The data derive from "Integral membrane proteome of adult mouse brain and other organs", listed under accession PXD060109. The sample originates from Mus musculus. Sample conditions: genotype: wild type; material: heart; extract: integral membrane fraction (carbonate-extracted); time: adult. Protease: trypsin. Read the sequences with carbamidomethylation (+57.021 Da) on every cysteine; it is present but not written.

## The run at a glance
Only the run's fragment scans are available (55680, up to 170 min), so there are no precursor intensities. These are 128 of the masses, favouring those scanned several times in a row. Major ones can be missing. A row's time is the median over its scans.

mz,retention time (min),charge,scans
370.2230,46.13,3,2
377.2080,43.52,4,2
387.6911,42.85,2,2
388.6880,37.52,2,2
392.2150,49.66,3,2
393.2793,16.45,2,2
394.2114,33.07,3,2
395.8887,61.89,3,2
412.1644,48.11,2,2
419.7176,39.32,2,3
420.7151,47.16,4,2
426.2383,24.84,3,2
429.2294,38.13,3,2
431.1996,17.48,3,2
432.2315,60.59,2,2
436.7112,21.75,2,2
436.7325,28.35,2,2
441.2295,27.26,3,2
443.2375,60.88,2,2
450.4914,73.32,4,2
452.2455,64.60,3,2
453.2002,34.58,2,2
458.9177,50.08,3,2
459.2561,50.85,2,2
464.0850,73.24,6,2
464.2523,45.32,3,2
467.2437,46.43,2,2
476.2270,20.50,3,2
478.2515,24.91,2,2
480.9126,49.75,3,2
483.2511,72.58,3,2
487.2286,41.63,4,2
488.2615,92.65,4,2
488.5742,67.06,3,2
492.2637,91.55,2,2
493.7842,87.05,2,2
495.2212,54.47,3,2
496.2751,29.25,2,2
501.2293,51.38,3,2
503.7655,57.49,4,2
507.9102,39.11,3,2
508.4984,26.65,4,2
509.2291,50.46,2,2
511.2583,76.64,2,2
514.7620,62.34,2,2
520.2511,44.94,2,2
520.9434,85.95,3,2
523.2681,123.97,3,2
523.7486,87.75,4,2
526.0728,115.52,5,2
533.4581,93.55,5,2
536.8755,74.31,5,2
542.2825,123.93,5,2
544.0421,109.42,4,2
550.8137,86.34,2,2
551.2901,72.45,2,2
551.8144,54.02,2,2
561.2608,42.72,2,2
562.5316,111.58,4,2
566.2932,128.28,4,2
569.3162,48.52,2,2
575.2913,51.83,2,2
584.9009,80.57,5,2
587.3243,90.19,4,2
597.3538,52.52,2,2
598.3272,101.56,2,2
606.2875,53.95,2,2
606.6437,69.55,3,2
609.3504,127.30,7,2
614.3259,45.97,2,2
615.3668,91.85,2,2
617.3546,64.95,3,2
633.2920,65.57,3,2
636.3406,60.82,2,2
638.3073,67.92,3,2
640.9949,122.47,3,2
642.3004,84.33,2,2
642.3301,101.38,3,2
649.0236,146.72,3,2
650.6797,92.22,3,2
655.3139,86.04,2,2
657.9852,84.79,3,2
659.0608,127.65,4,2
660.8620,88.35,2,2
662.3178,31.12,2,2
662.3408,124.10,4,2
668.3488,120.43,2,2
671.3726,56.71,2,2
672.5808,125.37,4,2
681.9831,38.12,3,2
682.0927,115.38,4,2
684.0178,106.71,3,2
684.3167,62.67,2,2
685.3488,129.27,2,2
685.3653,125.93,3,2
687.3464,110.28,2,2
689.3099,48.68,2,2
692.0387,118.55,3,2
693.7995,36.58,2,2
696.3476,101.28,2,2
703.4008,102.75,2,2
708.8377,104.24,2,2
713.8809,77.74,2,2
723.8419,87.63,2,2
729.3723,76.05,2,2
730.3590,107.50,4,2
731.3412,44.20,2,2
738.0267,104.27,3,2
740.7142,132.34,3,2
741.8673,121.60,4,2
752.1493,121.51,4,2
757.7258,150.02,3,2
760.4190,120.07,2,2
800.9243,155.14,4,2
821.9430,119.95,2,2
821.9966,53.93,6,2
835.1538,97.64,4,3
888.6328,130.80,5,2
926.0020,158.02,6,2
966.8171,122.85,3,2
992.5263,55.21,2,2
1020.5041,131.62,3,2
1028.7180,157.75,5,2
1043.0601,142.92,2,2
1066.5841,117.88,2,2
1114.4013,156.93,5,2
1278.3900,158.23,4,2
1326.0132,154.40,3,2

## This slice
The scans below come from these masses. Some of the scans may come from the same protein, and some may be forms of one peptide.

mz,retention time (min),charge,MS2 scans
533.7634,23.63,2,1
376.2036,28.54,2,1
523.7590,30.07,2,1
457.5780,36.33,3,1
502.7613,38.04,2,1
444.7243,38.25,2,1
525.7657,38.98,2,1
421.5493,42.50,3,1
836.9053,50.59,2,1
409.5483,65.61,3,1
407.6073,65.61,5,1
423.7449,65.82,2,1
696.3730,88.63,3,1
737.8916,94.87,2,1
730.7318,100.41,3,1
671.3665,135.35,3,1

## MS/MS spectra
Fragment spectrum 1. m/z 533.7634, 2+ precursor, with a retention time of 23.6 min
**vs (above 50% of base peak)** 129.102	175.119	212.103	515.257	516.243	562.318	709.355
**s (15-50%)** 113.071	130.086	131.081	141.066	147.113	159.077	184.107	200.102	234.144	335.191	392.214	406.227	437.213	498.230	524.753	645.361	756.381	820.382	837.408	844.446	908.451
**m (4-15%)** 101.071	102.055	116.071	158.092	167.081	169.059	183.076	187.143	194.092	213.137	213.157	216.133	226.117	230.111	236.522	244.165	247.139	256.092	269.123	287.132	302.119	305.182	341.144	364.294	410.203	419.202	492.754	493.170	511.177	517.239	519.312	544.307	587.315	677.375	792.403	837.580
Fragment annotation: 709.355: y7, 562.318: y6, 129.102: y1-H2O, 212.103: b3-H2O, 234.144: y2, 392.214: y4, 147.113: y1, 141.066: b2-H2O, 159.077: b2, 131.081: a2, 200.102: int AQ, 908.451: y9, 820.382: y8-NH3, 498.230: b6-CH4SO, 335.191: y3, 844.446: y9-CH4SO, 837.408: y8, 524.753: precursor-H2O++, 130.086: y1-NH3, 410.203: y8-H2O++, 216.133: y2-H2O, 101.071: imm Q, 544.307: y6-H2O, 230.111: b3, 341.144: b4-NH3
Leading candidate: GTAQM(ox)GLGTSK
Certainty: 0.99
Protein: Perilipin-4 (Plin4, O88492)

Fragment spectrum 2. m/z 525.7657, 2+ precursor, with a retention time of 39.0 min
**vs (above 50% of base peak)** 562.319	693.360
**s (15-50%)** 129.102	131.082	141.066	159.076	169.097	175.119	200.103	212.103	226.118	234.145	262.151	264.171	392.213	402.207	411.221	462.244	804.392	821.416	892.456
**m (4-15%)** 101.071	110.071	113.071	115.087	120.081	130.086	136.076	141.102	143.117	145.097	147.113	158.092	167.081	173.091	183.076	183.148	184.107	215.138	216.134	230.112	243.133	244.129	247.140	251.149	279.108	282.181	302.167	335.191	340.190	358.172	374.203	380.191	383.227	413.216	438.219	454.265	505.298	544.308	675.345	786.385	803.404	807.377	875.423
Relative to scan 1, this peptide measures about 16.00 Da lighter. Recurring here: scan 1's b2, b3, y1, y2, y3, y4 and y6. Shifted by that mass: scan 1's y7 to 693.360, y8 to 821.416, y9 to 892.456.
Fragment annotation: 693.360: y7, 562.319: y6, 804.392: y8-NH3, 212.103: b3-H2O, 392.213: y4, 200.103: int AQ, 892.456: y9, 141.066: b2-H2O, 129.102: y1-H2O, 131.082: a2, 159.076: b2, 821.416: y8, 234.145: y2, 402.207: y8-H2O++, 101.071: imm Q, 505.298: y5, 147.113: y1, 335.191: y3, 544.308: y6-H2O, 675.345: y7-H2O, 374.203: y4-H2O, 803.404: y8-H2O, 130.086: y1-NH3, 145.097: int TA-CO, 173.091: int TA, 875.423: y9-NH3, 358.172: b4, 216.134: y2-H2O, 230.112: b3, 438.219: y9-NH3++
Leading candidate: GTAQMGLGTSK
Certainty: 0.99
Protein: Perilipin-4 (Plin4, O88492)

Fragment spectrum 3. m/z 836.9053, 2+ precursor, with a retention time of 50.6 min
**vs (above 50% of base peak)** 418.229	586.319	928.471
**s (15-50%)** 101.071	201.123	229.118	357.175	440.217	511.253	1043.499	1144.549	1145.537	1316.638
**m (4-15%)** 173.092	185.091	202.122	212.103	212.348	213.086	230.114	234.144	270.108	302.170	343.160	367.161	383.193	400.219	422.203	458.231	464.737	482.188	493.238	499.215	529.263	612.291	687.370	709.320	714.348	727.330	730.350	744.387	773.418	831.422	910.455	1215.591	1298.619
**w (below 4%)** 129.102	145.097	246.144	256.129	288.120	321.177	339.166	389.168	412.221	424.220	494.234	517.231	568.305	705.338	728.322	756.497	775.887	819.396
Fragment annotation: 928.471: y10, 418.229: y4, 586.319: y6, 201.123: a2, 101.071: imm Q, 1144.549: y12, 229.118: b2, 511.253: b5-H2O, 440.217: b4-H2O, 357.175: b3, 1043.499: y11, 1316.638: y14, 212.103: int QT-H2O, 458.231: b4, 1215.591: y13, 910.455: y10-H2O, 230.114: int QT, 400.219: y4-H2O, 529.263: b5, 234.144: y2, 744.387: y8, 831.422: y9, 343.160: int PSGT, 1298.619: y14-H2O, 687.370: y7, 464.737: y10++, 270.108: int ATD-H2O, 612.291: b6-H2O, 727.330: b7-H2O, 173.092: int TA, 185.091: int PS, 213.086: int DP, 389.168: int TATD, 129.102: y1-H2O, 321.177: y3, 339.166: b3-H2O, 568.305: y6-H2O, 288.120: int ATD, 145.097: int TA-CO, 256.129: int GTP
Leading candidate: DLQTATDPSGTPAPSSK
Certainty: 0.99
Protein: Perilipin-4 (Plin4, O88492)

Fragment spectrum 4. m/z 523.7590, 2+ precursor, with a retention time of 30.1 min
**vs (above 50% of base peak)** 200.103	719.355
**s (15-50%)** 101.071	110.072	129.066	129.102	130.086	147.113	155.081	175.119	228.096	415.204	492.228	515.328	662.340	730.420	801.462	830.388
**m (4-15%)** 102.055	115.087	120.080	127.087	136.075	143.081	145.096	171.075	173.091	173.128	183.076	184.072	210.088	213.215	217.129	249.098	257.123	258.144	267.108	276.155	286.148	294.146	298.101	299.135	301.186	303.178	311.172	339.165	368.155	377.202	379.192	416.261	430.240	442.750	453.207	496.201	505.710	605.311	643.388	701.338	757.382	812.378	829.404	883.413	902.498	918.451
Fragment annotation: 719.355: y7, 200.103: b3, 129.066: b2, 830.388: y8-NH3, 129.102: y1-H2O, 101.071: a2, 147.113: y1, 662.340: y6, 415.204: y8-H2O++, 492.228: y4, 130.086: y1-NH3, 377.202: y3, 918.451: y9, 258.144: y2-H2O, 276.155: y2, 605.311: y5, 829.404: y8-H2O, 701.338: y7-H2O, 143.081: int AA, 115.087: int AA-CO, 257.123: int AQG, 368.155: b5-NH3
Leading candidate: GAAQGGLDTT(fo)K
Certainty: 0.90
Protein: Perilipin-4 (Plin4, O88492)

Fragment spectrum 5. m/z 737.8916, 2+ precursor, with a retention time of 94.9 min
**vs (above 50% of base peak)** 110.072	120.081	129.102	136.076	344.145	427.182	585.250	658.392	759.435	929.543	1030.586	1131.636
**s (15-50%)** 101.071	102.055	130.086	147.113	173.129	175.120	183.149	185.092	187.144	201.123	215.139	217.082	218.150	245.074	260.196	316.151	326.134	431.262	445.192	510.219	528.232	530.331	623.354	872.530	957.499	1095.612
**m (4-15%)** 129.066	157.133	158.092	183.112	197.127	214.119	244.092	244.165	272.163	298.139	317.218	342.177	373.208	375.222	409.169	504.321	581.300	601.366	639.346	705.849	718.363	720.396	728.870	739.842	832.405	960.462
Fragment annotation: 129.102: y1-H2O, 759.435: y8, 929.543: y10, 344.145: b3, 585.250: b6-H2O, 1131.636: y12, 1030.586: y11, 427.182: b4-H2O, 658.392: y7, 445.192: b4, 147.113: y1, 431.262: y4, 326.134: b3-H2O, 528.232: b5-H2O, 218.150: y2, 316.151: a3, 201.123: y2-NH3, 130.086: y1-NH3, 187.144: int LT-CO, 530.331: y5, 245.074: b2, 215.139: int LT, 101.071: int GA-CO, 217.082: a2, 317.218: y3, 129.066: int GA, 601.366: y6, 197.127: int LT-H2O, 342.177: int GAVN, 214.119: int VN, 373.208: int TTGL
Leading candidate: (fo)-DTVTTGLTGAVNVAK
Certainty: 0.90
Protein: Perilipin-4 (Plin4, O88492)

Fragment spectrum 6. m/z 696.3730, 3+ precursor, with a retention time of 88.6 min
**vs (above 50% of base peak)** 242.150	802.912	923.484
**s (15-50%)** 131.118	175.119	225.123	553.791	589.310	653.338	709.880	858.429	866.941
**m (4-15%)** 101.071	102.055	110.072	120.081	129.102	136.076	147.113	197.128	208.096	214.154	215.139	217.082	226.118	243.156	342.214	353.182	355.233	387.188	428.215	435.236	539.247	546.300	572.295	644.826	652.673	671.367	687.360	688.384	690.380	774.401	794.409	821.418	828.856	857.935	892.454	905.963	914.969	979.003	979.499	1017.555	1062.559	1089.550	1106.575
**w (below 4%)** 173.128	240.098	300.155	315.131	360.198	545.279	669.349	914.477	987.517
Fragment annotation: 242.150: b2, 923.484: y16++, 802.912: y14++, 866.941: y15++, 709.880: y12++, 858.429: y15-NH3++, 553.791: y9++, 589.310: y10++, 225.123: b2-NH3, 653.338: y11++, 175.119: y1, 355.233: b3, 774.401: y13++, 1089.550: y9-NH3, 979.499: y17-NH3++ iso1, 136.076: imm Y, 101.071: imm Q, 857.935: y15-H2O++, 979.003: y17-NH3++, 1106.575: y9, 214.154: a2, 435.236: y3, 644.826: y11-NH3++, 914.969: y16-NH3++, 428.215: int LQGE, 688.384: y5, 226.118: int APG, 671.367: y5-NH3, 102.055: imm E, 315.131: int QGE, 914.477: y16-H2O++, 300.155: int GEL, 545.279: y9-NH3++, 987.517: y17++
Leading candidate: LQLQGELQAPGTYPRPYR
Certainty: 0.99
Protein: Solute carrier family 25 member 34 (Slc25a34, A2ADF7)

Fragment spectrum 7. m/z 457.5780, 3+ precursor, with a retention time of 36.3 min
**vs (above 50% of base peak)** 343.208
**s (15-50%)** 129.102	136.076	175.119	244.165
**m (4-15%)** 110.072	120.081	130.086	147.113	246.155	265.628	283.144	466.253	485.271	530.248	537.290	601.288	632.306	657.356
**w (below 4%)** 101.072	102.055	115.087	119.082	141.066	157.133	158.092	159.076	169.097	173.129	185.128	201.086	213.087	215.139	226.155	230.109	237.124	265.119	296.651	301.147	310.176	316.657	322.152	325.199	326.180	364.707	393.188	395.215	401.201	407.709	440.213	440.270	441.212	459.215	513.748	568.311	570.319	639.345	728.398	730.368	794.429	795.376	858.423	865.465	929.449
Fragment annotation: 175.119: y1, 537.290: y5-CH4SO, 530.248: y4, 601.288: y5, 110.072: imm H, 466.253: y4-CH4SO, 265.628: y4++, 657.356: b7, 459.215: y3, 395.215: y3-CH4SO, 639.345: b7-H2O, 301.147: y5++, 865.465: y9-CH4SO, 158.092: y1-NH3, 401.201: y7++, 102.055: imm E, 794.429: y8-CH4SO, 570.319: b6, 322.152: y2, 858.423: y8, 230.109: y3++, 929.449: y9
Leading candidate: KAEIAGSIAAHM(ox)R
Certainty: 0.99
Protein: Protein SCO1 homolog, mitochondrial (Sco1, Q5SUC9)

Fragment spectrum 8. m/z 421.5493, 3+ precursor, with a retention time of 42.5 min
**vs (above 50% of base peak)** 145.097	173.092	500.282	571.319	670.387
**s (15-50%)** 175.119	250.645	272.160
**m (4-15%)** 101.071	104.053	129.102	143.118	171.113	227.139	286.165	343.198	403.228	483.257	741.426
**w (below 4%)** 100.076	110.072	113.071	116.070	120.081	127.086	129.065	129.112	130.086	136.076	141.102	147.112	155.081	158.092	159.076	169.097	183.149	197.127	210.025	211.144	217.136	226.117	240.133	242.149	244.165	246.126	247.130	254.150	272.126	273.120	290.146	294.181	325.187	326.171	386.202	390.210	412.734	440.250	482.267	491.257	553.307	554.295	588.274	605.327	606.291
Fragment annotation: 175.119: y1, 101.071: imm Q, 390.210: y3, 606.291: y5, 491.257: y4, 588.274: y5-H2O, 158.092: y1-NH3, 240.133: b3-H2O, 386.202: b4, 129.112: imm R, 159.076: b2
Leading candidate: GTVQTGLDTSQR
Certainty: 0.90
Protein: Perilipin-4 (Plin4, O88492)
Another precursor seems to contribute: TAVAPLDR/2 at m/z 421.74, with 173.092: b2, 272.160: b3, 290.146: y2, 343.198: b4, 403.228: y3, 440.250: b5, 500.282: y4, 571.319: y5, 670.387: y6, 741.426: y7

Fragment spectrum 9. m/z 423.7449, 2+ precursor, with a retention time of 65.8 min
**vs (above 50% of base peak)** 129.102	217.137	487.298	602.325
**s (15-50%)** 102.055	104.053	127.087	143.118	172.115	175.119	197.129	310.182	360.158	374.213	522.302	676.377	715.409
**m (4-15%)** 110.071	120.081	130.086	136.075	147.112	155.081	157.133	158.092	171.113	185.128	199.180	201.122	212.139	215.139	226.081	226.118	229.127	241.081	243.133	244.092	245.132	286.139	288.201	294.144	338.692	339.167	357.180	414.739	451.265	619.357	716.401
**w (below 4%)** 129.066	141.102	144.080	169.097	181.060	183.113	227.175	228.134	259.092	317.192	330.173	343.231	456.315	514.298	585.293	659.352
Fragment annotation: 602.325: y5-NH3, 676.377: y6, 143.118: a2, 522.302: y4, 175.119: y1, 310.182: y5++, 451.265: y3, 619.357: y5, 414.739: precursor-H2O++, 171.113: b2, 338.692: y6++, 136.075: imm Y, 288.201: y2, 158.092: y1-NH3, 226.118: int GPA, 659.352: y6-NH3, 228.134: b3
Leading candidate: GLGPAYLR
Certainty: 0.99
Protein: Solute carrier family 25 member 34 (Slc25a34, A2ADF7)

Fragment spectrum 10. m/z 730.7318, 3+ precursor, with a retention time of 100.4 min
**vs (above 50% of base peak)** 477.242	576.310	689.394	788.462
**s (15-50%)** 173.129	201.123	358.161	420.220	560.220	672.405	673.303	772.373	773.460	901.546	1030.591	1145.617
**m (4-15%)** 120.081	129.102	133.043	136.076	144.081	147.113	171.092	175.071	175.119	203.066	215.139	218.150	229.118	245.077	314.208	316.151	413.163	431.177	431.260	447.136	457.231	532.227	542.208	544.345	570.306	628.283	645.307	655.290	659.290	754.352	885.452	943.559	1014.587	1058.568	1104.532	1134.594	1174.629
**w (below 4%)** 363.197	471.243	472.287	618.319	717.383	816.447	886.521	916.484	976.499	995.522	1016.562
Fragment annotation: 173.129: a2, 201.123: b2, 672.405: y7, 943.559: y10, 129.102: y1-H2O, 431.260: y4, 133.043: imm C(cam), 314.208: b3, 218.150: y2, 1014.587: y11, 1174.629: y12, 544.345: y5, 147.113: y1, 472.287: y10++, 816.447: b8, 1016.562: b10
Leading candidate: TVLTGTKDTVCAGLTGAINVAK
Certainty: 0.99
Protein: Perilipin-4 (Plin4, O88492)
Another precursor seems to contribute: SDIDEIVLVGGSTR/2 at m/z 730.88, with 175.119: y1, 203.066: b2, 316.151: b3, 363.197: y3, 420.220: y4, 431.177: b4, 477.242: y5, 560.220: b5, 576.310: y6, 673.303: b6, 689.394: y7, 772.373: b7, 788.462: y8, 885.452: b8, 901.546: y9, 1030.591: y10, 1145.617: y11

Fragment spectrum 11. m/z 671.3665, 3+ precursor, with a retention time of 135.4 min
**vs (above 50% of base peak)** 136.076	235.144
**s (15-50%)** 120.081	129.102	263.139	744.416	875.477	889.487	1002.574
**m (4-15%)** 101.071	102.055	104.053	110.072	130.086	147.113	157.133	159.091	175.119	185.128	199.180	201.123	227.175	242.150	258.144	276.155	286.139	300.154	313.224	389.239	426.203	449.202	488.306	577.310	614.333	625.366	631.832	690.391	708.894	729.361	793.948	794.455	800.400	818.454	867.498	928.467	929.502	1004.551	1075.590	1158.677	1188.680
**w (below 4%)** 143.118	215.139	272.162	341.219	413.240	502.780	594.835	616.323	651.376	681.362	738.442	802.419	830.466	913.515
Fragment annotation: 136.076: imm Y, 235.144: a2, 263.139: b2, 129.102: y1-H2O, 875.477: y15++, 744.416: y13++, 1004.551: y8, 110.072: imm H, 1075.590: y9, 199.180: int IL-CO, 300.154: int ADI, 389.239: y3, 794.455: y14++ iso1, 1188.680: y10, 449.202: int YVAD, 185.128: int LA, 793.948: y14++, 147.113: y1, 157.133: int LA-CO, 625.366: y5, 488.306: y4, 258.144: y2-H2O, 130.086: y1-NH3, 867.498: y7, 426.203: b3, 227.175: int IL, 276.155: y2, 286.139: int VAD, 708.894: y12++, 102.055: imm E, 413.240: int ADIL, 651.376: y11++, 738.442: y6, 502.780: y8++, 594.835: y10++
Leading candidate: YVYVADILAHEIHVLEK
Certainty: 0.99
Protein: Serum paraoxonase/arylesterase 2 (Pon2, Q62086)

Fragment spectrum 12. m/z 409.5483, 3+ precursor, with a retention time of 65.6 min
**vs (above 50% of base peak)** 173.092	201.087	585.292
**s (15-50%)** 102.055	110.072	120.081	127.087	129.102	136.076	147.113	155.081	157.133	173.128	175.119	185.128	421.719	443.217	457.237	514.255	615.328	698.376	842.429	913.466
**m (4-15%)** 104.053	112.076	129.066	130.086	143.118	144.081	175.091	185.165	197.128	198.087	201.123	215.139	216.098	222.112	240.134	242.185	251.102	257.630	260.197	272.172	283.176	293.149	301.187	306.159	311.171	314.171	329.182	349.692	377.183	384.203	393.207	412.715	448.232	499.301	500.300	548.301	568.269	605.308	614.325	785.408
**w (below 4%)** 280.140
Fragment annotation: 585.292: y5, 173.092: a2, 201.087: b2, 514.255: y4, 842.429: y8, 175.119: y1, 102.055: imm E, 913.466: y9, 157.133: int IA-CO, 443.217: y3, 421.719: y8++, 698.376: y6, 185.128: int IA, 457.237: y9++, 173.128: int SI-CO, 110.072: imm H, 349.692: y6++, 293.149: y5++, 216.098: int AGS, 306.159: y2, 785.408: y7, 393.207: y7++, 329.182: int IAGS, 201.123: int SI, 129.066: int AG, 314.171: b3, 412.715: y8-H2O++, 448.232: y9-H2O++, 222.112: y3++, 104.053: imm M, 384.203: y7-H2O++, 198.087: int AGS-H2O, 568.269: y5-NH3, 257.630: y4++, 280.140: int AAH
Leading candidate: AEIAGSIAAHMR
Certainty: 0.99
Protein: Protein SCO1 homolog, mitochondrial (Sco1, Q5SUC9)

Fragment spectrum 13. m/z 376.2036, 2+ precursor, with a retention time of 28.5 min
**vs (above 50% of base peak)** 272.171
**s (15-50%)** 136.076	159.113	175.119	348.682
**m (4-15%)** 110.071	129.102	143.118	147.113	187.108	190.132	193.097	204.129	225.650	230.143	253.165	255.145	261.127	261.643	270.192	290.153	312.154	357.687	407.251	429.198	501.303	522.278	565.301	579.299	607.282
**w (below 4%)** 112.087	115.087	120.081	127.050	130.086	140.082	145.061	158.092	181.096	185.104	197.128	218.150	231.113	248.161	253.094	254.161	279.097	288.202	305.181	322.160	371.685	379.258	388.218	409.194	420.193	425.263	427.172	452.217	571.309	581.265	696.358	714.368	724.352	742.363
Fragment annotation: 159.113: a2, 565.301: y5, 501.303: y5-CH4SO, 129.102: y1-H2O, 147.113: y1, 187.108: b2, 130.086: y1-NH3, 452.217: y4, 305.181: y3, 248.161: y2, 388.218: y4-CH4SO
Leading candidate: SVLM(ox)GTK
Certainty: 0.90
Protein: Perilipin-4 (Plin4, O88492)

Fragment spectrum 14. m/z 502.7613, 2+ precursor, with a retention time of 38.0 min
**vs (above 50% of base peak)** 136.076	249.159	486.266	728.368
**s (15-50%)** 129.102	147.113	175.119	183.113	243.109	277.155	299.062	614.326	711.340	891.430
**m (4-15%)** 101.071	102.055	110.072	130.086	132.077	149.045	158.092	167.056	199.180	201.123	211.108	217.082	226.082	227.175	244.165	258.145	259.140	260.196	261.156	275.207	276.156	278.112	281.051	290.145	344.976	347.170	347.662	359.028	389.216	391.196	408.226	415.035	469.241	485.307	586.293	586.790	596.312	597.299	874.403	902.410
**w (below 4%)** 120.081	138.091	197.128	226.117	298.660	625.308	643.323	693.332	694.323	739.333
Fragment annotation: 728.368: y6, 486.266: y4, 136.076: imm Y, 249.159: a2, 175.119: y1, 891.430: y7, 277.155: b2, 711.340: y6-NH3, 614.326: y5, 243.109: int NQ, 469.241: y4-NH3, 597.299: y5-NH3, 874.403: y7-NH3, 278.112: int YN, 101.071: imm Q, 391.196: b3, 596.312: y5-H2O, 158.092: y1-NH3, 290.145: y2, 389.216: y3, 226.117: int QP, 197.128: int PV, 298.660: y5-H2O++
Leading candidate: LYNQPVDR
Certainty: 0.99
Protein: Solute carrier family 25 member 34 (Slc25a34, A2ADF7)

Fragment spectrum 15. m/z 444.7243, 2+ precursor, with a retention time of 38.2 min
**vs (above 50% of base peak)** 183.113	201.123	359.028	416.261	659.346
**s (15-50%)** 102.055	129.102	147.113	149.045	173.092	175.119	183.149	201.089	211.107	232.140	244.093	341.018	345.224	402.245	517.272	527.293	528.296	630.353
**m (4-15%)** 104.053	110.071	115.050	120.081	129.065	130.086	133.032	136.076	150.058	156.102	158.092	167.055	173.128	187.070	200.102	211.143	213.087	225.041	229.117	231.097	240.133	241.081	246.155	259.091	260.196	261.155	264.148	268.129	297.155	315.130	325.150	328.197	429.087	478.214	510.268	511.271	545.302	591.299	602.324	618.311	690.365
Fragment annotation: 517.272: y5, 402.245: y4, 102.055: a1, 345.224: y3, 175.119: y1, 630.353: y6, 231.097: a2, 241.081: b2-H2O, 246.155: y2, 259.091: b2, 158.092: y1-NH3, 328.197: y3-NH3
Leading candidate: EEIDGVAR
Certainty: 0.99
Protein: Protein SCO1 homolog, mitochondrial (Sco1, Q5SUC9)

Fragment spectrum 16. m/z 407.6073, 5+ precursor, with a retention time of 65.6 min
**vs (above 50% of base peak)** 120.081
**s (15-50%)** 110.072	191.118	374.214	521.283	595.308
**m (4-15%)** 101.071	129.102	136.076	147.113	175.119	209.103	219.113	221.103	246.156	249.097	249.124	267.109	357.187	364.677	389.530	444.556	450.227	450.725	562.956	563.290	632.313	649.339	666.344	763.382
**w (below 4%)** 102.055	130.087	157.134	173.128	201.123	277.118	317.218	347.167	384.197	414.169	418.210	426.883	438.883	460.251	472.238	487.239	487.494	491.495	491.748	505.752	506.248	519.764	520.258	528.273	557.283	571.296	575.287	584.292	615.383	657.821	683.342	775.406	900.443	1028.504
Fragment annotation: 120.081: imm F, 110.072: imm H, 191.118: a2, 521.283: y4, 374.214: y3, 175.119: y1, 246.156: y2, 249.124: int FE-CO, 357.187: y3-NH3, 219.113: b2, 563.290: y14+++ iso1, 101.071: imm Q, 249.097: int EH-H2O, 562.956: y14+++, 267.109: int EH, 763.382: y6, 649.339: y5, 450.725: y7++, 209.103: int HA, 632.313: y5-NH3, 173.128: int LS-CO, 683.342: y11++, 102.055: imm E, 900.443: y7, 277.118: int FE, 571.296: y9++, 775.406: y13++, 201.123: int LS, 426.883: y10+++, 1028.504: y8
Leading candidate: AFEHALSHIQHNQFQAR
Certainty: 0.99
Protein: Perilipin-4 (Plin4, O88492)

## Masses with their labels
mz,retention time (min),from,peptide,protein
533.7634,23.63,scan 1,GTAQM(ox)GLGTSK,Plin4
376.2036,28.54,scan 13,SVLM(ox)GTK,Plin4
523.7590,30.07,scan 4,GAAQGGLDTT(fo)K,Plin4
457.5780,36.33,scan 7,KAEIAGSIAAHM(ox)R,Sco1
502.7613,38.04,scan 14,LYNQPVDR,Slc25a34
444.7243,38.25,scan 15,EEIDGVAR,Sco1
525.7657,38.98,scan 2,GTAQMGLGTSK,Plin4
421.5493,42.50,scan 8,GTVQTGLDTSQR,Plin4
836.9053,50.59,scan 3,DLQTATDPSGTPAPSSK,Plin4
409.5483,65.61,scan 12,AEIAGSIAAHMR,Sco1
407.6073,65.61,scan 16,AFEHALSHIQHNQFQAR,Plin4
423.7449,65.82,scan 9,GLGPAYLR,Slc25a34
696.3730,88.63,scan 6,LQLQGELQAPGTYPRPYR,Slc25a34
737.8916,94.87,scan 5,(fo)-DTVTTGLTGAVNVAK,Plin4
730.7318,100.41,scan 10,TVLTGTKDTVCAGLTGAINVAK,Plin4
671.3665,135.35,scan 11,YVYVADILAHEIHVLEK,Pon2

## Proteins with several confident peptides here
- Scans 1, 2, 3, 4, 5, 8, 10, 13 and 16: 8 peptides of Perilipin-4 (Plin4, O88492). These scans cover residues 47-63, 231-245, 312-322, 378-410, 422-428, 774-785 and 1239-1255 of its 1403 residues.
- Scans 6, 9 and 14: 3 peptides of Solute carrier family 25 member 34 (Slc25a34, A2ADF7). These scans cover residues 48-65, 248-255 and 284-291 of its 318 residues.
- Scans 7, 12 and 15: 3 peptides of Protein SCO1 homolog, mitochondrial (Sco1, Q5SUC9). These scans cover residues 215-222 and 266-278 of its 284 residues.